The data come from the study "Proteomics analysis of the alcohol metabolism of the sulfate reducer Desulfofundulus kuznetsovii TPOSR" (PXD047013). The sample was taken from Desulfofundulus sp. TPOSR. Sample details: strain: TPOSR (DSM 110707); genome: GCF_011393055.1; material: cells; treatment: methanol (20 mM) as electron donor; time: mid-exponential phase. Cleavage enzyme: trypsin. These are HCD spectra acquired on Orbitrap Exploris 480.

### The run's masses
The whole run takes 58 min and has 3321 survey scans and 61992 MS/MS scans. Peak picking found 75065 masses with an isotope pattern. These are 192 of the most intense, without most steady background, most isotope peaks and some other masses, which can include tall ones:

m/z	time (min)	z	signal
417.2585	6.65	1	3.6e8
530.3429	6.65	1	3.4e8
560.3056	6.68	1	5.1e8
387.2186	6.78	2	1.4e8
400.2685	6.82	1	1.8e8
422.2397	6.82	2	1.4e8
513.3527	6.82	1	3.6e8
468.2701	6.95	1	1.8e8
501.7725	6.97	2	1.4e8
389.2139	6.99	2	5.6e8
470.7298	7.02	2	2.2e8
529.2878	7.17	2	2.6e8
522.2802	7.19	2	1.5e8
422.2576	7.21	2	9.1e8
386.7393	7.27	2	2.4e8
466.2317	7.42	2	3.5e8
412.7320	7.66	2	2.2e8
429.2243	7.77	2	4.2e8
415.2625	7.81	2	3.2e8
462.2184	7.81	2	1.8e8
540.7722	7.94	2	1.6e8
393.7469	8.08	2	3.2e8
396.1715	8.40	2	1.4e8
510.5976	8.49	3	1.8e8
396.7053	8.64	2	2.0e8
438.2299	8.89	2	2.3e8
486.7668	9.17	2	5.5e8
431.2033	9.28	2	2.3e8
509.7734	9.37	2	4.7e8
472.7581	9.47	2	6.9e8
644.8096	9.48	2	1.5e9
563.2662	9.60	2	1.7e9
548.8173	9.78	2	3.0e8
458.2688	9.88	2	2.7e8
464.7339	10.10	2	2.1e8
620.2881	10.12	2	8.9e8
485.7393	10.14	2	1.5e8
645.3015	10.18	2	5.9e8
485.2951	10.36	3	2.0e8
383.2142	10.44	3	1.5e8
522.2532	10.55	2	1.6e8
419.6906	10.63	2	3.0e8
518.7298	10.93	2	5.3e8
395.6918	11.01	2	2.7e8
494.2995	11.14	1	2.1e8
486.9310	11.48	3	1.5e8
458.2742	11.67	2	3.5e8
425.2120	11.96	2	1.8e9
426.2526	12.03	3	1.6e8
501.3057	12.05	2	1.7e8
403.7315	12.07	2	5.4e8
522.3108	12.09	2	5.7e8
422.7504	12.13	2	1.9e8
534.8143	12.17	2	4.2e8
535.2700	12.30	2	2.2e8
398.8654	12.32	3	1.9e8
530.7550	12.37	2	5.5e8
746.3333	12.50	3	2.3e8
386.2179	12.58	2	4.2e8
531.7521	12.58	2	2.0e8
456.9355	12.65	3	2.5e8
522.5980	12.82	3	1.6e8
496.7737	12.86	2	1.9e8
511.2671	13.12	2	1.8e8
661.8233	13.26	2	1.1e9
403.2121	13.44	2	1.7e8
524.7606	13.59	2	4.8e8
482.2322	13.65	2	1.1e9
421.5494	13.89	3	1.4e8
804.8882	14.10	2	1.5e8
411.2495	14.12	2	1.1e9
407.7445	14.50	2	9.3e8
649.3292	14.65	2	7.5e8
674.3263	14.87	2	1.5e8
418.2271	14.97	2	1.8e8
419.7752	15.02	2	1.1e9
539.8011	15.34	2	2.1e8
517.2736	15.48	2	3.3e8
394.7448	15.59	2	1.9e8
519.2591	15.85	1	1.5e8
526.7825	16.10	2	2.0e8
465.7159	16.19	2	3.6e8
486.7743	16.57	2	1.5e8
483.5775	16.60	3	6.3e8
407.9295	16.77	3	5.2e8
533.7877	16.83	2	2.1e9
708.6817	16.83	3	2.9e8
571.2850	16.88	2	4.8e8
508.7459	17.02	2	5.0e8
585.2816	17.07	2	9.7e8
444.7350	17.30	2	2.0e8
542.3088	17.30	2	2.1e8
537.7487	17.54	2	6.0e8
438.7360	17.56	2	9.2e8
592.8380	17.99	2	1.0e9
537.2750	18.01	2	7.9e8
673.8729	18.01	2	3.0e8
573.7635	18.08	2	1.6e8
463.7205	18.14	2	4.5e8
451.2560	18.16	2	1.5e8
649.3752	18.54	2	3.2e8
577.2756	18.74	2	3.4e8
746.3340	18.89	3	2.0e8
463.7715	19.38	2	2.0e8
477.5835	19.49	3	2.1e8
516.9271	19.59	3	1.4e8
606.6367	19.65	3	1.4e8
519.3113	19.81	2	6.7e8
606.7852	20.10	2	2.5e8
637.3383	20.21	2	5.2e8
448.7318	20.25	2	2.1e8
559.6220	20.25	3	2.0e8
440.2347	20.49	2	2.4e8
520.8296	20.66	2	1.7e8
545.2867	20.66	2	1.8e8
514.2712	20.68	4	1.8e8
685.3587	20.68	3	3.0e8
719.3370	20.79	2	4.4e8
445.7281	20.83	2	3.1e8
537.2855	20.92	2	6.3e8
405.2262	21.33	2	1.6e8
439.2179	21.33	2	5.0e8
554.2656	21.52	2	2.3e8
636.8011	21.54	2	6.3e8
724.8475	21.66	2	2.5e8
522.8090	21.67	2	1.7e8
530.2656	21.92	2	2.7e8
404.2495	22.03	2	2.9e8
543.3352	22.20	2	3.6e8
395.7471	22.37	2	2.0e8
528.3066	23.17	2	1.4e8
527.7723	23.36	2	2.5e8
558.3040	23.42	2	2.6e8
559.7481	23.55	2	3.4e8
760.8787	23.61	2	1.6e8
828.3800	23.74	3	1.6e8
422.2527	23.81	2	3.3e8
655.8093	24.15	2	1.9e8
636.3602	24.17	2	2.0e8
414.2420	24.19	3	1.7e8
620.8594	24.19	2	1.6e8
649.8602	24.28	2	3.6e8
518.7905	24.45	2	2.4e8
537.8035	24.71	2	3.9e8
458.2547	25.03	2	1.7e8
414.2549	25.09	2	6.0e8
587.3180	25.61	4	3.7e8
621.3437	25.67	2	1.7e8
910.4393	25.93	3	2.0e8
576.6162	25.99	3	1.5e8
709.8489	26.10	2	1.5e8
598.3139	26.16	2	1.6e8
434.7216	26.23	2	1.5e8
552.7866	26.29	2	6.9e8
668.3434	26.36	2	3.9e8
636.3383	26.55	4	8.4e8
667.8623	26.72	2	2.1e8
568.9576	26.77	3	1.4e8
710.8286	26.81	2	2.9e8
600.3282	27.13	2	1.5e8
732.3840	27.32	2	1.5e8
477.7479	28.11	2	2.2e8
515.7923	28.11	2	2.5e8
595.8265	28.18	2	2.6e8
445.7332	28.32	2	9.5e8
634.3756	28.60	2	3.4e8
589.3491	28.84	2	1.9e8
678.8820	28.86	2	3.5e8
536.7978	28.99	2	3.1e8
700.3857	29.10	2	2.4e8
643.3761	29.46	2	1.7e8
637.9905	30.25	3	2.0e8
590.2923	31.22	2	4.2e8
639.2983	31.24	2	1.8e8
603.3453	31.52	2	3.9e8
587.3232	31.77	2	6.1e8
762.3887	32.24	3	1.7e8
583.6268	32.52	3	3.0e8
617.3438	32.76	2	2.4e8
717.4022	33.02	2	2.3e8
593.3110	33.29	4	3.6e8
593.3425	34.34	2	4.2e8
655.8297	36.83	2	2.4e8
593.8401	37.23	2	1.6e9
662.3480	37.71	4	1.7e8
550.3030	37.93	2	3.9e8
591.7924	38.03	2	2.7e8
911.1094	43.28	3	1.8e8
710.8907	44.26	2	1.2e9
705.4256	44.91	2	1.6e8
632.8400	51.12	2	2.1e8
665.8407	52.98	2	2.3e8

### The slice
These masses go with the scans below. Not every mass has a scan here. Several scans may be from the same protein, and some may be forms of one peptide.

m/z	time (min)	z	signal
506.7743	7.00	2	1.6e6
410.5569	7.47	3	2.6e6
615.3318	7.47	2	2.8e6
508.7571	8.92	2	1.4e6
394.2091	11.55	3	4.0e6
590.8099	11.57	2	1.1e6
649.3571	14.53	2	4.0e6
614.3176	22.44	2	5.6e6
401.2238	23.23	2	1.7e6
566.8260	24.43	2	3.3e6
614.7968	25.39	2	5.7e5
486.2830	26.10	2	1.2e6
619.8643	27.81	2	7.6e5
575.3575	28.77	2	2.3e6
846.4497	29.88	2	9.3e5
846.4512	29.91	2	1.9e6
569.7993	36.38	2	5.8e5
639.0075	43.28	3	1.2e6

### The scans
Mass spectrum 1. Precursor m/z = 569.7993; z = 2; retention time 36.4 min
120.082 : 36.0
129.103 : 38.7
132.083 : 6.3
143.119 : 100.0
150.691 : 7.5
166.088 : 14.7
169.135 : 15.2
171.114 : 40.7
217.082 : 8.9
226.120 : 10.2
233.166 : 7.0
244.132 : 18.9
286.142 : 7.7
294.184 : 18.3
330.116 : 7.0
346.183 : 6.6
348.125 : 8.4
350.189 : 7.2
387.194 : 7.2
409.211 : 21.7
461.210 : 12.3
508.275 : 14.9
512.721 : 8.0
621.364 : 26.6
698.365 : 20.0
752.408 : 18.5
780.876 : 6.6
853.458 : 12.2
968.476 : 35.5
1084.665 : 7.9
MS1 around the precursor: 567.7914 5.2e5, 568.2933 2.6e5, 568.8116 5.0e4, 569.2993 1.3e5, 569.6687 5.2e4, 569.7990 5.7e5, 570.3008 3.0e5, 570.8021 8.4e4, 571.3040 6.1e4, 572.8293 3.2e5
Annotated peaks:
m/z 143.119: a2
m/z 171.114: b2
m/z 120.082: immonium F
m/z 968.476: y8
m/z 621.364: y5
m/z 409.211: y3
m/z 244.132: internal DK
m/z 752.408: y6
m/z 294.184: y2
m/z 508.275: y4
m/z 166.088: y1
m/z 461.210: internal LDTM
m/z 853.458: y7
m/z 217.082: internal DT
m/z 348.125: internal DTM
m/z 286.142: b3
m/z 387.194: b4
m/z 330.116: internal DTM-H2O
m/z 346.183: internal TML
Potential peptides:
  GLDTMLVDKF | 0.99

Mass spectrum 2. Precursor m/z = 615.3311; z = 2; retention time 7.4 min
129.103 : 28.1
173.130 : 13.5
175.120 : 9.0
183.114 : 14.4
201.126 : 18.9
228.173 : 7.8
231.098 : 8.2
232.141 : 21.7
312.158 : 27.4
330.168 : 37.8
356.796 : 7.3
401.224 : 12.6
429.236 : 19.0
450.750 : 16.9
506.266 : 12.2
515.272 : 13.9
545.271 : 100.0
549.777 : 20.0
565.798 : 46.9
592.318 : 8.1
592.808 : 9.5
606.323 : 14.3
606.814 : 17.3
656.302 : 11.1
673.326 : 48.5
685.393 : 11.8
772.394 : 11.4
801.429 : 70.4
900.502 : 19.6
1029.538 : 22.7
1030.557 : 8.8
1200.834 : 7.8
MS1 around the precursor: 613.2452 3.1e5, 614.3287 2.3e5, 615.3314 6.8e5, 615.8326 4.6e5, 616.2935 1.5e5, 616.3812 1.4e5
Annotated peaks:
m/z 545.271: y5
m/z 801.429: y7
m/z 673.326: y6
m/z 565.798: y10++
m/z 330.168: b3
m/z 312.158: b3-H2O
m/z 1029.538: y9
m/z 232.141: y2
m/z 900.502: y8
m/z 429.236: b4
m/z 201.126: b2
m/z 606.814: precursor-NH3++
m/z 450.750: y8++
m/z 183.114: b2-H2O
m/z 606.323: precursor-H2O++
m/z 515.272: y9++
m/z 173.130: a2
m/z 506.266: y9-H2O++
m/z 685.393: b6
m/z 656.302: y6-NH3
m/z 175.120: y1
m/z 231.098: internal TE
m/z 228.173: internal VK
Potential peptides:
  VTEVKQPSEGR | 0.99

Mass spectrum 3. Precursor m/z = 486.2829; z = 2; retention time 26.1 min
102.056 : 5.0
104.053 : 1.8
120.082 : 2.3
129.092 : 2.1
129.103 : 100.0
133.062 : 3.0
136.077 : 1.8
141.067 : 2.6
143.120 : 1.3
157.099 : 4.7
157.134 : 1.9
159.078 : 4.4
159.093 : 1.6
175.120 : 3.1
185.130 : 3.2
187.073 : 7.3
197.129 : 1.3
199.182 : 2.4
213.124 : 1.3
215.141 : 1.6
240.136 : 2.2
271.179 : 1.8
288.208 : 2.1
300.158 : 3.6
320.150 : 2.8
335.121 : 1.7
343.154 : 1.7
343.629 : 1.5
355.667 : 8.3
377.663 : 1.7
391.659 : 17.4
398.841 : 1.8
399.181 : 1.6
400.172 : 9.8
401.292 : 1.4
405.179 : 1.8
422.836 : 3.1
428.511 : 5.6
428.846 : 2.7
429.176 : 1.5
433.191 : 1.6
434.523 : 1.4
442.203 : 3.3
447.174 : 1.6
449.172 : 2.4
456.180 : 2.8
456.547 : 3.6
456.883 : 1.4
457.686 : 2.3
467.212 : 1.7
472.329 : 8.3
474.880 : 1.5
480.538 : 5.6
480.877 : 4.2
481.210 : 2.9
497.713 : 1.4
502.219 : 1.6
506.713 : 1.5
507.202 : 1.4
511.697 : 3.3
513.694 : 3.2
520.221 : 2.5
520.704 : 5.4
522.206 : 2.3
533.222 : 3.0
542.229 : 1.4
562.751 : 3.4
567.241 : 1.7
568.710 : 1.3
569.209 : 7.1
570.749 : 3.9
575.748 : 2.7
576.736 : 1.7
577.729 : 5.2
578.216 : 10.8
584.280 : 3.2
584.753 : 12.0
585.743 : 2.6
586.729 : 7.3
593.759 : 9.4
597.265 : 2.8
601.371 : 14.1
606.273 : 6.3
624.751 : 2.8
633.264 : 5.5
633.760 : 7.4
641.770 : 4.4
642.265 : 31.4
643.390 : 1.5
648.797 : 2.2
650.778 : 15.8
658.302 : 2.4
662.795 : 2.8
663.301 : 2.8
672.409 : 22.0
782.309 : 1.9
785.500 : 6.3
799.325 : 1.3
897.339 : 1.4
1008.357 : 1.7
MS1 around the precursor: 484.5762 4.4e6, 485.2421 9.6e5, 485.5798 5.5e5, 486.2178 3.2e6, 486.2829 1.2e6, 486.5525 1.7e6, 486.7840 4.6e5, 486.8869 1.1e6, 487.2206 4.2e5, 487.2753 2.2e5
Annotated peaks:
m/z 672.409: y6
m/z 601.371: y5
m/z 472.329: y4
m/z 187.073: b2
m/z 785.500: y7
m/z 102.056: immonium E
m/z 159.078: a2
m/z 300.158: b3
m/z 175.120: y1
m/z 288.208: y2
m/z 271.179: y2-NH3
m/z 401.292: y3
Potential peptides:
  GEIAEAILR | 0.90

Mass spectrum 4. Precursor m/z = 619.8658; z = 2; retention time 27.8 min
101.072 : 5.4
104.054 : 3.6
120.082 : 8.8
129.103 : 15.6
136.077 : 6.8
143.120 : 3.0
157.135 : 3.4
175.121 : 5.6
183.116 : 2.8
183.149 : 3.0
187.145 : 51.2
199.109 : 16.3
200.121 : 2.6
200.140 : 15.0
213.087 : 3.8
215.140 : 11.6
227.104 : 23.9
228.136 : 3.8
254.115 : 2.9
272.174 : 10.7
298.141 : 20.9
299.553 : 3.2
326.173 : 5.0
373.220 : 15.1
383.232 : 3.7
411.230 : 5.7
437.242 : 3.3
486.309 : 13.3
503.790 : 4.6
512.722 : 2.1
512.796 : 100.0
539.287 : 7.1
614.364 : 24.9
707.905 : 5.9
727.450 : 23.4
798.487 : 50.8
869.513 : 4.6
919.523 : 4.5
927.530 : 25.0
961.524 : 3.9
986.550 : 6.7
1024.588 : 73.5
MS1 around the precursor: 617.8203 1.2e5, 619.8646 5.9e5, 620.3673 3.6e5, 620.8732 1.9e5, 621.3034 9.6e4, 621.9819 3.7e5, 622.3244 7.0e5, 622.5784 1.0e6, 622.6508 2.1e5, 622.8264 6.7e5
Annotated peaks:
m/z 512.796: y9++
m/z 1024.588: y9
m/z 187.145: a2
m/z 798.487: y7
m/z 927.530: y8
m/z 614.364: y5
m/z 227.104: internal PE
m/z 727.450: y6
m/z 298.141: internal PEA
m/z 199.109: internal TP
m/z 373.220: y3
m/z 486.309: y4
m/z 215.140: b2
m/z 272.174: y2
m/z 539.287: internal PEALQ
m/z 175.121: y1
m/z 101.072: immonium Q
m/z 503.790: y9-H2O++
Potential peptides:
  TLPEALQITPR | 0.99

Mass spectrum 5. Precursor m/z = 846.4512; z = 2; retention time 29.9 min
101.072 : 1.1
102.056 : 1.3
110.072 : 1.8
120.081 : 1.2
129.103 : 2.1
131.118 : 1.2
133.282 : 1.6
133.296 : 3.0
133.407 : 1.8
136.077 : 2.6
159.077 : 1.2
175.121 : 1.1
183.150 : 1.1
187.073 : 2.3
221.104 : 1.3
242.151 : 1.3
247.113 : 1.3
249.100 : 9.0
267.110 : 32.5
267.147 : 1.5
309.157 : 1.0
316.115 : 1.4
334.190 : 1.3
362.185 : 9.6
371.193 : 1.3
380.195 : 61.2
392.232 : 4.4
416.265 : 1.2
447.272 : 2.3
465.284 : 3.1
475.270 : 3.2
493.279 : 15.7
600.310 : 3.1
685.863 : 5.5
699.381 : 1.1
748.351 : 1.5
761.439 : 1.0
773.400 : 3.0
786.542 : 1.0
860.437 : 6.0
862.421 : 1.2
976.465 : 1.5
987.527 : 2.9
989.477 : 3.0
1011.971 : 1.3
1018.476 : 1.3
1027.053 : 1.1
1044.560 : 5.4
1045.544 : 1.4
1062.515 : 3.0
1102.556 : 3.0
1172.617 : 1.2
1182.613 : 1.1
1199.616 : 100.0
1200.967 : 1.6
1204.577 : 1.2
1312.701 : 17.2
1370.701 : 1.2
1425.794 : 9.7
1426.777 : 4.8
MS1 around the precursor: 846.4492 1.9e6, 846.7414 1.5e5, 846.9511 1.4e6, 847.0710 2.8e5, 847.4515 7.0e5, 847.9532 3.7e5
Annotated peaks:
m/z 1199.616: y11
m/z 380.195: b3
m/z 267.110: b2
m/z 1312.701: y12
m/z 493.279: b4
m/z 1425.794: y13
m/z 362.185: b3-H2O
m/z 249.100: b2-H2O
m/z 860.437: y8
m/z 475.270: b4-H2O
m/z 600.310: y11++
m/z 465.284: a4
m/z 1102.556: y10
m/z 773.400: y7
m/z 989.477: y9
m/z 110.072: immonium H
m/z 242.151: internal IAG
m/z 371.193: internal EIAG
m/z 102.056: a1
m/z 416.265: y4
m/z 175.121: y1
Potential peptides:
  EHIIPIESPMEIAGR | 0.99

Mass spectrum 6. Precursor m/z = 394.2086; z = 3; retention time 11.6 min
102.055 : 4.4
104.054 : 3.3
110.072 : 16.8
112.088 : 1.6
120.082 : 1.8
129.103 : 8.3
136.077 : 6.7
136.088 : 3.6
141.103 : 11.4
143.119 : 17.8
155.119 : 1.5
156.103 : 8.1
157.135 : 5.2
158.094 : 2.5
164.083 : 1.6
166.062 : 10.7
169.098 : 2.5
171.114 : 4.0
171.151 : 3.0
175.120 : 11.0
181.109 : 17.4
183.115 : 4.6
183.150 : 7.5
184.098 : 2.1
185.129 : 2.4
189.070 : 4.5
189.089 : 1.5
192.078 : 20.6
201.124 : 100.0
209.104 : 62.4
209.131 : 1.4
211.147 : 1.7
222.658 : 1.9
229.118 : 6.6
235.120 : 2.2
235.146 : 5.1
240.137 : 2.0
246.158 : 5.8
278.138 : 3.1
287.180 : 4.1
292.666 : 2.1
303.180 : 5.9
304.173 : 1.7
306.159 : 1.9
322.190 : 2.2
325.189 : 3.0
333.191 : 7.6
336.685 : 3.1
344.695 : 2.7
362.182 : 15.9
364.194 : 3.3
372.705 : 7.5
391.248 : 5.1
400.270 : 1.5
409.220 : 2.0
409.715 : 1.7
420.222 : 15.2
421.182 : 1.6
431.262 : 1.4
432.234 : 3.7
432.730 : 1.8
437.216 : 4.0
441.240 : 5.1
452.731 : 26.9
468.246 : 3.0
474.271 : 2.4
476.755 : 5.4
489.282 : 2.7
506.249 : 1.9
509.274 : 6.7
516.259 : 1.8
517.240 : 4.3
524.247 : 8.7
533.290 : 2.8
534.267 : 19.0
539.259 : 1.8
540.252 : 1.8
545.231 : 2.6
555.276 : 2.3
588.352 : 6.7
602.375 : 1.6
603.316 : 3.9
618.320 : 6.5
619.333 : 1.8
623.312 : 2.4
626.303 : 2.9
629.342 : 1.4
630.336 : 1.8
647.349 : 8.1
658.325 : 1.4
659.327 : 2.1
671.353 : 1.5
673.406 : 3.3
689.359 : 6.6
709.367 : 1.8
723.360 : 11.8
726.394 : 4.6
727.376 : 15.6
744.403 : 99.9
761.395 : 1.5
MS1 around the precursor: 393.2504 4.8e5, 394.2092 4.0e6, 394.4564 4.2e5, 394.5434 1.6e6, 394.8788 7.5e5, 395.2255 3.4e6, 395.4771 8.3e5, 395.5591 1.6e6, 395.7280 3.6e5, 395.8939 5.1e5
Annotated peaks:
m/z 201.124: a2
m/z 744.403: y7
m/z 209.104: internal AH
m/z 534.267: b5
m/z 181.109: internal AH-CO
m/z 110.072: immonium H
m/z 727.376: y7-NH3
m/z 420.222: y4
m/z 175.120: y1
m/z 647.349: b6
m/z 333.191: y3
m/z 372.705: y7++
m/z 183.150: internal PI-CO
m/z 229.118: b2
m/z 246.158: y2
m/z 476.755: y9++
m/z 157.135: internal IA-CO
m/z 441.240: y8++
m/z 726.394: y7-H2O
m/z 517.240: y5-NH3
m/z 437.216: b4
m/z 432.234: y8-H2O++
m/z 364.194: y7-NH3++
m/z 468.246: y9-NH3++
m/z 325.189: internal PIN
m/z 533.290: y10++
m/z 158.094: y1-NH3
m/z 185.129: internal IA
m/z 235.120: internal HP
m/z 322.190: internal IAH
m/z 409.220: a4
m/z 306.159: internal AHP
m/z 516.259: b5-H2O
m/z 211.147: internal PI
m/z 112.088: immonium R-NH3
m/z 761.395: b7
m/z 629.342: b6-H2O
Potential peptides:
  DIAHPINSSAR | 0.99

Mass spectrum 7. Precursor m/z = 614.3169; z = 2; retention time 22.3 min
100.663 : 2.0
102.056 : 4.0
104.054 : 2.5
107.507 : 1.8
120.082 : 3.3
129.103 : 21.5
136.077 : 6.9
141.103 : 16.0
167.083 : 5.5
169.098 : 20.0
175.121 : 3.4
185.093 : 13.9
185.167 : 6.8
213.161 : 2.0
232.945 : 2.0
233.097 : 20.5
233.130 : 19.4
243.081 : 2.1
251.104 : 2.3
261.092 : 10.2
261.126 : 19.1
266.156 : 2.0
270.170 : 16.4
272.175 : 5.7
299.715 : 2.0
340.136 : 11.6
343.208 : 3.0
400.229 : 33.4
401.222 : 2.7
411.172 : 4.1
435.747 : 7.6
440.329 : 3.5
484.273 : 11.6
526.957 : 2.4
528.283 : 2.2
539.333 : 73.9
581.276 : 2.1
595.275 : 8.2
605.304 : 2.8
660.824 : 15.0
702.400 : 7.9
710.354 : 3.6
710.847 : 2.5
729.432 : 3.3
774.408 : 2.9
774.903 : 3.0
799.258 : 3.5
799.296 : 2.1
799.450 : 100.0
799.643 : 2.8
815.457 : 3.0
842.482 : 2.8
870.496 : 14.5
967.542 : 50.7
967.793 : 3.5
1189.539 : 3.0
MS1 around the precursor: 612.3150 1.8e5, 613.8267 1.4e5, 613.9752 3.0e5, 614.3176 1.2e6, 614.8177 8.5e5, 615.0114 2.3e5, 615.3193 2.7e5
Annotated peaks:
m/z 799.450: y7
m/z 539.333: y5
m/z 967.542: y9
m/z 400.229: y7++
m/z 233.097: a2
m/z 169.098: internal PA
m/z 233.130: internal PY-CO
m/z 261.126: internal PY
m/z 270.170: y5++
m/z 141.103: internal PA-CO
m/z 870.496: y8
m/z 340.136: b3-H2O
m/z 484.273: y9++
m/z 261.092: b2
m/z 702.400: y6
m/z 435.747: y8++
m/z 136.077: immonium Y
m/z 272.175: y2
m/z 411.172: b4-H2O
m/z 102.056: a1
m/z 175.121: y1
m/z 343.208: y3
m/z 605.304: precursor-H2O++
m/z 104.054: immonium M
m/z 528.283: internal PYPVA
m/z 243.081: b2-H2O
Potential peptides:
  EMPAPYPVAPR | 0.99

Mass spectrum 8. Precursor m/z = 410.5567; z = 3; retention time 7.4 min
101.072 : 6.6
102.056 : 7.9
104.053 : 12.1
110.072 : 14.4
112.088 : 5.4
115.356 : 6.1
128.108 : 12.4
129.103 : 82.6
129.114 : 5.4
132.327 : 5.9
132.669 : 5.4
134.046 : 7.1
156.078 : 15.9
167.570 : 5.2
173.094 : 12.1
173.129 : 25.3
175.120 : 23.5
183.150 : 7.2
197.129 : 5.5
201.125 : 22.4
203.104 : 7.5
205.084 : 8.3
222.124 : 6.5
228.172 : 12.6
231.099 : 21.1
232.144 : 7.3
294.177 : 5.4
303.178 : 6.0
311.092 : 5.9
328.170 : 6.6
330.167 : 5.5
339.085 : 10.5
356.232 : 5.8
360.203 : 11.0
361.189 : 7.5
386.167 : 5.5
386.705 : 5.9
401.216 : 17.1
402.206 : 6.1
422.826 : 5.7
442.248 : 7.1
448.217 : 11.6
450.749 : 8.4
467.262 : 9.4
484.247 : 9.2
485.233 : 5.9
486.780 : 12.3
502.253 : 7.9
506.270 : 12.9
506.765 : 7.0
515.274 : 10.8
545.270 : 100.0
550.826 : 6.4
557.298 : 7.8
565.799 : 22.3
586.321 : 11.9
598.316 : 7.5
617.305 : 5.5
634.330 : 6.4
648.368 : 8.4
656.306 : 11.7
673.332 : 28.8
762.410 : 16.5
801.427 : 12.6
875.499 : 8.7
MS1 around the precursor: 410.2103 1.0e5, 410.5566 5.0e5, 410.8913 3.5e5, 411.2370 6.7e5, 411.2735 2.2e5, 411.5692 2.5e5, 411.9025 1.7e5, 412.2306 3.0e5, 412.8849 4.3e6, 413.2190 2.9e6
Same neutral mass as scan 2, at another charge and at about the same time. The peaks in common include that scan's y1, y2, y5, y6, y7, y8++, y9++ and y10++.
Annotated peaks:
m/z 545.270: y5
m/z 673.332: y6
m/z 173.129: a2
m/z 175.120: y1
m/z 201.125: b2
m/z 565.799: y10++
m/z 231.099: internal TE
m/z 401.216: y7++
m/z 506.270: y9-H2O++
m/z 801.427: y7
m/z 228.172: internal VK
m/z 656.306: y6-NH3
m/z 448.217: y4
m/z 515.274: y9++
m/z 450.749: y8++
m/z 102.056: immonium E
m/z 361.189: y3
m/z 203.104: internal TE-CO
m/z 232.144: y2
m/z 506.765: y9-NH3++
m/z 101.072: immonium Q
m/z 328.170: y6-H2O++
m/z 356.232: internal VKQ
m/z 330.167: b3
m/z 112.088: immonium R-NH3
m/z 129.114: immonium R
Potential peptides:
  VTEVKQPSEGR | 0.99

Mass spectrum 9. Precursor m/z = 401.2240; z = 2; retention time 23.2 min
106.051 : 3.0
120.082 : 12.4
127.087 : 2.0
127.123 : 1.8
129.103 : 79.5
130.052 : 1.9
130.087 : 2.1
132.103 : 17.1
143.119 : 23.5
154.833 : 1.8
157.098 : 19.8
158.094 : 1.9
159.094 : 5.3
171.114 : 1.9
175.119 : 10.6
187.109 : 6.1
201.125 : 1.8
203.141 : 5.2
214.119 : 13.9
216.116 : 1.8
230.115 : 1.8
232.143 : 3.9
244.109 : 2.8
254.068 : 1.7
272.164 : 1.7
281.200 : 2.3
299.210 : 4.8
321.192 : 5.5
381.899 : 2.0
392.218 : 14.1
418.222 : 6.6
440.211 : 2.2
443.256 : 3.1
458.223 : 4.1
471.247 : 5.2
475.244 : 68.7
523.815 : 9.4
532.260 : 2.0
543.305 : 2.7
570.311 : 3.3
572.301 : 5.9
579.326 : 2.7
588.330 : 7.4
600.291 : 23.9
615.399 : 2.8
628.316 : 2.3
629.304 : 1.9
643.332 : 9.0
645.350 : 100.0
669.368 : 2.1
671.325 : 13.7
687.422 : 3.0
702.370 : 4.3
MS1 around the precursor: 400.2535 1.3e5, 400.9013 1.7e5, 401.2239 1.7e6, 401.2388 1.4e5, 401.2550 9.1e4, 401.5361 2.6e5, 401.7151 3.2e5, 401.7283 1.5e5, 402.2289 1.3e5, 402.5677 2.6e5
Annotated peaks:
m/z 645.350: y6
m/z 129.103: a2
m/z 475.244: y4
m/z 143.119: internal GI-CO
m/z 157.098: b2
m/z 392.218: precursor-H2O++
m/z 214.119: b3
m/z 175.119: y1
m/z 588.330: y5
m/z 418.222: y3
m/z 159.094: immonium W
m/z 232.143: y2
m/z 570.311: b6
m/z 244.109: internal GW
m/z 171.114: internal GI
m/z 158.094: y1-NH3
m/z 216.116: internal GW-CO
Potential peptides:
  GVGIGWGR | 0.99

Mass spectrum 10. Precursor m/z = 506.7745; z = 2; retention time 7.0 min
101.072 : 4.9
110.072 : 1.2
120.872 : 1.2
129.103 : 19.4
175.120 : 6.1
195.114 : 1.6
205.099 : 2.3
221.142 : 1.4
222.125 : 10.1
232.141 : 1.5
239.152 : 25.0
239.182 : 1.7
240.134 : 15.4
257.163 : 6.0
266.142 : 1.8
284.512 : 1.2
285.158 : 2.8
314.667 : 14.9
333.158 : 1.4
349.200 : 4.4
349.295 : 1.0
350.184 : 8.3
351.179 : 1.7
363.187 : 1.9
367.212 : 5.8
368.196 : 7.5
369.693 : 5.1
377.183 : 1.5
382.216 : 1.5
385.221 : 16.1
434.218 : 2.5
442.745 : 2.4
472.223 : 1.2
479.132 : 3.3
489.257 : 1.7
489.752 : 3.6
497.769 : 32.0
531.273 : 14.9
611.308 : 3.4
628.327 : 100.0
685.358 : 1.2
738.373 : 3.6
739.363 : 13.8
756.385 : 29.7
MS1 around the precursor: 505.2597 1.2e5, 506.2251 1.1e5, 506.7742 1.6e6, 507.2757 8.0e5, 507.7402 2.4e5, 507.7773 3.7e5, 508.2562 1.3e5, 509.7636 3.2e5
Annotated peaks:
m/z 628.327: y6
m/z 497.769: precursor-H2O++
m/z 756.385: y7
m/z 239.152: b2-H2O
m/z 385.221: b3
m/z 240.134: b2-NH3
m/z 314.667: y6++
m/z 531.273: y5
m/z 739.363: y7-NH3
m/z 368.196: b3-NH3
m/z 175.120: y1
m/z 257.163: b2
m/z 367.212: b3-H2O
m/z 101.072: a1
m/z 434.218: y4
m/z 442.745: y8++
m/z 363.187: y3
m/z 266.142: y5++
m/z 195.114: internal PP
m/z 232.141: y2
Potential peptides:
  QKQPPAMGR | 0.99

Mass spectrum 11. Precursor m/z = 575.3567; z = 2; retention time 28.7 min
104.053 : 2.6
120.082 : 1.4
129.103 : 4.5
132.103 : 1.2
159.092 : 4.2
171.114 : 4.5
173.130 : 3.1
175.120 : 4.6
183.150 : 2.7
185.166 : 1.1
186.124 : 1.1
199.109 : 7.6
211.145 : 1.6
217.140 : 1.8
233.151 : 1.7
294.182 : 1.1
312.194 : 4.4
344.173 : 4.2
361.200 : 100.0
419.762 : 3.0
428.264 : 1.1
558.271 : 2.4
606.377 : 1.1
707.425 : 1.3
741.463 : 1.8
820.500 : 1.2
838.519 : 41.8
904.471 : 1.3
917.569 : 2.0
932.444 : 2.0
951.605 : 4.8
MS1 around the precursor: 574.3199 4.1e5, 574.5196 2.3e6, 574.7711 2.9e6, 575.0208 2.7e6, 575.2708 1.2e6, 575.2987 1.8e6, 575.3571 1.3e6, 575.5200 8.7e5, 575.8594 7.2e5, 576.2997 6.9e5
Annotated peaks:
m/z 838.519: y8
m/z 199.109: b2
m/z 951.605: y9
m/z 171.114: a2
m/z 312.194: b3
m/z 419.762: y8++
m/z 917.569: b9
m/z 741.463: y7
m/z 233.151: y2
m/z 132.103: y1
m/z 606.377: internal PARPAL
m/z 294.182: b3-H2O
Potential peptides:
  TPIPARPALTL | 0.98

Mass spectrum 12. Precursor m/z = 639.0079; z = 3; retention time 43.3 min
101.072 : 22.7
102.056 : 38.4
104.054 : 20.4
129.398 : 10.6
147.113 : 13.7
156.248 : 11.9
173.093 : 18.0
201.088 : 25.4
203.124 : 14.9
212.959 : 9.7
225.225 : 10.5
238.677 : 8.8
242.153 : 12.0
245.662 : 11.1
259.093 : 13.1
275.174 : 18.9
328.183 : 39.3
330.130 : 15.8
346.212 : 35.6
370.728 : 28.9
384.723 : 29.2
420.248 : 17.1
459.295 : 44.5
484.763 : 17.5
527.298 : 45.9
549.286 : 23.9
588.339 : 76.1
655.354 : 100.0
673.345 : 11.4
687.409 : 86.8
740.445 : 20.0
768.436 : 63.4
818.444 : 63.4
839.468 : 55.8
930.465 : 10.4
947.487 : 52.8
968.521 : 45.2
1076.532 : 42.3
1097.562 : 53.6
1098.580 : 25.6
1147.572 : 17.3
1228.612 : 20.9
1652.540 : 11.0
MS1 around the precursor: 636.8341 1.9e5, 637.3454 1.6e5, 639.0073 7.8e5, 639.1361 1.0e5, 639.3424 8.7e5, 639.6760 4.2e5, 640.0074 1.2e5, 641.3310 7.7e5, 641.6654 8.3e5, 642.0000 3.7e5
Annotated peaks:
m/z 655.354: b5
m/z 687.409: y6
m/z 588.339: y5
m/z 768.436: b6
m/z 818.444: y7
m/z 839.468: b7
m/z 1097.562: b9
m/z 947.487: y8
m/z 527.298: b4
m/z 968.521: b8
m/z 459.295: y4
m/z 1076.532: y9
m/z 328.183: b5++
m/z 102.056: a1
m/z 346.212: y3
m/z 384.723: b6++
m/z 201.088: internal AE
m/z 549.286: b9++
m/z 101.072: immonium Q
m/z 1228.612: b10
m/z 104.054: immonium M
m/z 740.445: a6
m/z 275.174: y2
m/z 173.093: internal AE-CO
m/z 484.763: b8++
m/z 1147.572: y10
m/z 420.248: b7++
m/z 330.130: internal AEE
m/z 147.113: y1
m/z 259.093: internal EE
m/z 242.153: internal LQ
m/z 930.465: y8-NH3
Potential peptides:
  ERLQQLAEEMVELAQK | 0.99

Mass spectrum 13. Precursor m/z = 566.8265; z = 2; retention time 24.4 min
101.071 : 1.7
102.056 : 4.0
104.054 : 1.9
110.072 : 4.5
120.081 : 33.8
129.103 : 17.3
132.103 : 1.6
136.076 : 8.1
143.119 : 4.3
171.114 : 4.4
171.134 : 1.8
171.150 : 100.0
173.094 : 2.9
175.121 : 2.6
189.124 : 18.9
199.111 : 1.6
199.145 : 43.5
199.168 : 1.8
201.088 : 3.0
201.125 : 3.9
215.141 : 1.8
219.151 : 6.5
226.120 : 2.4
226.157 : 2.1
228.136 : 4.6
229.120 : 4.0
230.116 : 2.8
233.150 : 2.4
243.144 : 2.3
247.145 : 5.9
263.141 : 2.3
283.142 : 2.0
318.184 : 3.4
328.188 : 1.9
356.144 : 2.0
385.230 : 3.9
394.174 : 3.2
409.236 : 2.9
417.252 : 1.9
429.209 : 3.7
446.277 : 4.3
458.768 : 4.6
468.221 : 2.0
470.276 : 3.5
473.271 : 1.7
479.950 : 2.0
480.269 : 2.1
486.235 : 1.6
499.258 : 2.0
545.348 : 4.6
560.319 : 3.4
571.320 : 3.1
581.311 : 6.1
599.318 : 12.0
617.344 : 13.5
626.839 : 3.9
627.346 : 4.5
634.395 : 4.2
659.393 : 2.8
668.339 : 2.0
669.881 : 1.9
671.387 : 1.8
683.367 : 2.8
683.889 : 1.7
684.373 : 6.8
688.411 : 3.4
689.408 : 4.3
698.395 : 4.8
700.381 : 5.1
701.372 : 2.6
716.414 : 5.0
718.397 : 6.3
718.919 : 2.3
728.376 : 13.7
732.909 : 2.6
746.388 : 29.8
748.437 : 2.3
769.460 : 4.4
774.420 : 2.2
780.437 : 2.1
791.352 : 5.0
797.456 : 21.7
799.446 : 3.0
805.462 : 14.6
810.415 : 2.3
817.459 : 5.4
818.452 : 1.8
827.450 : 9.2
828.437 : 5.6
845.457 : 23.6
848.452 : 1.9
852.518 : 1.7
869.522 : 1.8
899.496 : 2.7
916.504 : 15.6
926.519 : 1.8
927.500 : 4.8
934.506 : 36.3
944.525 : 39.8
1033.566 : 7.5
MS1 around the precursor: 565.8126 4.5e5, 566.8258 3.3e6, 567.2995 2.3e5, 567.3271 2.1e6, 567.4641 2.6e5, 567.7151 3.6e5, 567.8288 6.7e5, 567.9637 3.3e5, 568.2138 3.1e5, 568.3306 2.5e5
Annotated peaks:
m/z 171.150: a2
m/z 199.145: b2
m/z 944.525: b9
m/z 934.506: y9
m/z 120.081: immonium F
m/z 797.456: b8
m/z 189.124: y2
m/z 916.504: y9-H2O
m/z 805.462: y8
m/z 1033.566: y10
m/z 684.373: b7
m/z 219.151: internal FV-CO
m/z 247.145: internal FV
m/z 927.500: b9-NH3
m/z 627.346: b6
m/z 171.114: y2-H2O
m/z 769.460: a8
m/z 446.277: internal KGLF
m/z 634.395: y6
m/z 102.056: immonium E
m/z 229.120: internal VE
m/z 201.125: internal VE-CO
m/z 429.209: internal EGNK
m/z 318.184: y3-H2O
m/z 748.437: y7
m/z 780.437: b8-NH3
m/z 499.258: b5
m/z 328.188: b3
m/z 417.252: internal GLFV
m/z 926.519: b9-H2O
Potential peptides:
  VVEGNKGLFVA | 0.99

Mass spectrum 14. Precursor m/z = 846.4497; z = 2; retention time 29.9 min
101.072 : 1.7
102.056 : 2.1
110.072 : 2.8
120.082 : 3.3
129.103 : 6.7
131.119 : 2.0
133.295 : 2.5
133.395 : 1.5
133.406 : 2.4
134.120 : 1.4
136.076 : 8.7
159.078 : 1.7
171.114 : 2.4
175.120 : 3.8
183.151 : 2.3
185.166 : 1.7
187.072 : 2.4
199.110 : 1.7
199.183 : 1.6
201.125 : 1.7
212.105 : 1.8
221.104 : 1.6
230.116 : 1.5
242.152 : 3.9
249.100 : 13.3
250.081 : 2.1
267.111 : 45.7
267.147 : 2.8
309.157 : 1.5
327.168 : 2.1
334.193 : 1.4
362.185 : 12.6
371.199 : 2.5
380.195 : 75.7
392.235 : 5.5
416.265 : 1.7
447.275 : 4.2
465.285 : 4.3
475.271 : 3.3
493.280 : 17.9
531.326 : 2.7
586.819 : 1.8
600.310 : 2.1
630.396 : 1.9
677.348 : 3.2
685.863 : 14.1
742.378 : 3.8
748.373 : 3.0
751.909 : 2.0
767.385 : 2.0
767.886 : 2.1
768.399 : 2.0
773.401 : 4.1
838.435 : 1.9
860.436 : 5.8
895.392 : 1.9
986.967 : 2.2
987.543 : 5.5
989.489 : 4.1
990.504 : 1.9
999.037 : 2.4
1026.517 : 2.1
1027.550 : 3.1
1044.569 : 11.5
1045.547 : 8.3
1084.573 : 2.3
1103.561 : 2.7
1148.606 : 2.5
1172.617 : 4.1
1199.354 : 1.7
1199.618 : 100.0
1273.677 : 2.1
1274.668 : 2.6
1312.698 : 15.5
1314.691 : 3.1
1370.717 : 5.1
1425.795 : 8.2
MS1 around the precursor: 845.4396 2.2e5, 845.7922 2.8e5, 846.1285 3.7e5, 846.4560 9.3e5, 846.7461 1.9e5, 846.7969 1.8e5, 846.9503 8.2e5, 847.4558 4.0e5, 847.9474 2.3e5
Same precursor as scan 5 and at about the same time. Recurring here: scan 5's y4, y7, y8, y9, y11, y11++, y12 and y13.
Annotated peaks:
m/z 1199.618: y11
m/z 380.195: b3
m/z 267.111: b2
m/z 493.280: b4
m/z 1312.698: y12
m/z 249.100: b2-H2O
m/z 362.185: b3-H2O
m/z 1425.795: y13
m/z 860.436: y8
m/z 465.285: a4
m/z 989.489: y9
m/z 773.401: y7
m/z 242.152: internal IAG
m/z 175.120: y1
m/z 475.271: b4-H2O
m/z 110.072: immonium H
m/z 600.310: y11++
m/z 102.056: a1
m/z 416.265: y4
Potential peptides:
  EHIIPIESPMEIAGR | 0.99

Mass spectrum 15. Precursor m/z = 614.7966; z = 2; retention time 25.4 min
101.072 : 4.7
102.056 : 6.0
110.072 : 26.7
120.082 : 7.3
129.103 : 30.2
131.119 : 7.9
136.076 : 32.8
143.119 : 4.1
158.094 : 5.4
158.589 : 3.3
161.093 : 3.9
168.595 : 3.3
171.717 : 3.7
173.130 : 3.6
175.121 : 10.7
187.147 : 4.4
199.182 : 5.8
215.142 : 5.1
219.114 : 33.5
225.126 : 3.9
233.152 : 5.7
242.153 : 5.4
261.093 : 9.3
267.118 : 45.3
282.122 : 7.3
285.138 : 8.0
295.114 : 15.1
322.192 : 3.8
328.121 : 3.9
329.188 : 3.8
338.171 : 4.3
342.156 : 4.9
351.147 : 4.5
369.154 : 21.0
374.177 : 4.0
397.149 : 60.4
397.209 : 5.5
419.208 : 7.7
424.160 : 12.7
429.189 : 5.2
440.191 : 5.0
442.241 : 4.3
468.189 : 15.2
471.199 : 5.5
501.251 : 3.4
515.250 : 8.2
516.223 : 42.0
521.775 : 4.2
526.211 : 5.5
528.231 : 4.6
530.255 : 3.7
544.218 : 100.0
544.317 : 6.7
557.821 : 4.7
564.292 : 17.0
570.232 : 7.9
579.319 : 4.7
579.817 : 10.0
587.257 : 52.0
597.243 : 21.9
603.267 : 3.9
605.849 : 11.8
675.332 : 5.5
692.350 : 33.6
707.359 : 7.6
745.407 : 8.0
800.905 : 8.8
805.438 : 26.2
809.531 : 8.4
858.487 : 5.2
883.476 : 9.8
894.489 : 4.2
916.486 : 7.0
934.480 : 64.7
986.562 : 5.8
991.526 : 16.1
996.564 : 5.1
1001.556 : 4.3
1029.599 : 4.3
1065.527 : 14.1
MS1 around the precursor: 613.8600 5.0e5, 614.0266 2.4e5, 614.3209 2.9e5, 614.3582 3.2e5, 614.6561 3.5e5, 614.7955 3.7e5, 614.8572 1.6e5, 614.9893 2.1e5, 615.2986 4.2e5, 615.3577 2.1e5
Annotated peaks:
m/z 934.480: y7
m/z 267.118: a2
m/z 692.350: y5
m/z 136.076: immonium Y
m/z 805.438: y6
m/z 564.292: y4
m/z 295.114: b2
m/z 1065.527: y8
m/z 424.160: b3
m/z 175.121: y1
m/z 120.082: immonium F
m/z 916.486: y7-H2O
m/z 102.056: immonium E
m/z 675.332: y5-NH3
m/z 158.094: y1-NH3
m/z 101.072: immonium Q
m/z 338.171: y5-NH3++
m/z 374.177: internal MEL
m/z 322.192: y2
Potential peptides:
  YMELQNQFR | 0.99

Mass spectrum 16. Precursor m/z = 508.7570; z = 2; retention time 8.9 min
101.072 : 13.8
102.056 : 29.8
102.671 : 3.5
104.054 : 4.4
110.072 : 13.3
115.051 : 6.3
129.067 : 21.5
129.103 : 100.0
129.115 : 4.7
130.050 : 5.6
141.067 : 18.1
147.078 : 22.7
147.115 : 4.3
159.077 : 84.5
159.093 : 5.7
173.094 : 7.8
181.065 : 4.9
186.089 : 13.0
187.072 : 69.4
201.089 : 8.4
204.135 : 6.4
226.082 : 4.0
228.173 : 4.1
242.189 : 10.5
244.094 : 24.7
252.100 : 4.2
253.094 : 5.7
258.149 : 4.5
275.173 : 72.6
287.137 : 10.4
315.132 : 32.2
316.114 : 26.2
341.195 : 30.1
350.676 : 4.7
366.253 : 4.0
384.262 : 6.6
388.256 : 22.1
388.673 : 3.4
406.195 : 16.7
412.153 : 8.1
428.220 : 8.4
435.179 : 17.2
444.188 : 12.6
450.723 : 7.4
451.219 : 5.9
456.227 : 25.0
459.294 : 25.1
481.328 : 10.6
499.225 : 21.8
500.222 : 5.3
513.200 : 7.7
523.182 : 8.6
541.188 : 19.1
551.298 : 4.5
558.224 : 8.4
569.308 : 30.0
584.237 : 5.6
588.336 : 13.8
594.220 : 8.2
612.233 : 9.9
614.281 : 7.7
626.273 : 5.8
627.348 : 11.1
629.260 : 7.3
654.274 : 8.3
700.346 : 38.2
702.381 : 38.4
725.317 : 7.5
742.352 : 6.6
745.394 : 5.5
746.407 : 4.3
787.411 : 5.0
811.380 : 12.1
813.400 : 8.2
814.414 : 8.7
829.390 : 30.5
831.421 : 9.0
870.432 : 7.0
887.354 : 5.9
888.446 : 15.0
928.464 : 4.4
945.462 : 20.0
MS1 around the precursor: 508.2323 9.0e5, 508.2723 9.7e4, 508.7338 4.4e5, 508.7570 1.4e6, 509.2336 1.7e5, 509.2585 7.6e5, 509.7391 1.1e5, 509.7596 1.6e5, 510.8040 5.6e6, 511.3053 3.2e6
Annotated peaks:
m/z 275.173: y3
m/z 702.381: y7
m/z 315.132: b4
m/z 102.056: immonium E
m/z 459.294: y5
m/z 244.094: internal GGE
m/z 147.078: y2
m/z 388.256: y4
m/z 129.067: b2
m/z 945.462: y10
m/z 541.188: b6-NH3
m/z 888.446: y9
m/z 101.072: a2
m/z 588.336: y6
m/z 186.089: b3
m/z 287.137: a4
m/z 612.233: b7-NH3
m/z 831.421: y8
m/z 558.224: b6
m/z 813.400: y8-H2O
m/z 412.153: b5-NH3
m/z 725.317: b8-NH3
m/z 629.260: b7
m/z 870.432: b9
m/z 384.262: internal AIKA
m/z 258.149: y3-NH3
m/z 226.082: internal GGE-H2O
Potential peptides:
  AGGENEAIKAG | 0.99

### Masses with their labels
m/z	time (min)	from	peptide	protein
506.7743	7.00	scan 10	QKQPPAMGR	Iron only hydrogenase large subunit, C-terminal domain (A0A1M6EN10)
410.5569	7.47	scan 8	VTEVKQPSEGR	Iron only hydrogenase large subunit, C-terminal domain (A0A1M6EN10)
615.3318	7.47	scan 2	VTEVKQPSEGR	Iron only hydrogenase large subunit, C-terminal domain (A0A1M6EN10)
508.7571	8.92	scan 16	AGGENEAIKAG	Iron only hydrogenase large subunit, C-terminal domain (A0A1M6EN10)
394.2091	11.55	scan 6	DIAHPINSSAR	spoVG
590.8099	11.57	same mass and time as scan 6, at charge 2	DIAHPINSSAR	spoVG
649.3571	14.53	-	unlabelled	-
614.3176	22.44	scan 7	EMPAPYPVAPR	Iron only hydrogenase large subunit, C-terminal domain (A0A1M6EN10)
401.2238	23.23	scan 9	GVGIGWGR	Iron only hydrogenase large subunit, C-terminal domain (A0A1M6EN10)
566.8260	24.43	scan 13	VVEGNKGLFVA	spoVG
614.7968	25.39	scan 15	YMELQNQFR	Chaperonin (A0A6N7IP41)
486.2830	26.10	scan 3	GEIAEAILR	Chaperonin (A0A6N7IP41)
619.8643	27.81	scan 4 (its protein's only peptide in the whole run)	TLPEALQITPR	Iron-sulfur cluster assembly scaffold protein (A0A6N7IMP1) (rests on one peptide)
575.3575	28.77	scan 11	TPIPARPALTL	Iron only hydrogenase large subunit, C-terminal domain (A0A1M6EN10)
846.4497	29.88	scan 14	EHIIPIESPMEIAGR	Iron only hydrogenase large subunit, C-terminal domain (A0A1M6EN10)
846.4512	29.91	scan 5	EHIIPIESPMEIAGR	Iron only hydrogenase large subunit, C-terminal domain (A0A1M6EN10)
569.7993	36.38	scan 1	GLDTMLVDKF	Chaperonin (A0A6N7IP41)
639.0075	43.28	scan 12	ERLQQLAEEMVELAQK	Iron only hydrogenase large subunit, C-terminal domain (A0A1M6EN10)

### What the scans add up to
- Scans 1, 3 and 15: 3 peptides of Chaperonin (GFC01_05225, A0A6N7IP41, Desulfofundulus thermobenzoicus). These scans cover residues 42-51, 250-258 and 493-501 of its 525 residues.
- Scans 2, 5, 7, 8, 9, 10, 11, 12, 14 and 16: 8 peptides of Iron only hydrogenase large subunit, C-terminal domain (SAMN02745219_01256, A0A1M6EN10, Desulfofundulus thermosubterraneus). These scans cover residues 157-171, 200-210, 231-241, 244-262, 343-353 and 410-432 of its 445 residues.
- Scans 6 and 13: 2 peptides of Putative septation protein SpoVG (spoVG, A0A1M6CUM7, Desulfofundulus thermosubterraneus). These scans cover residues 36-46 and 59-69 of its 84 residues.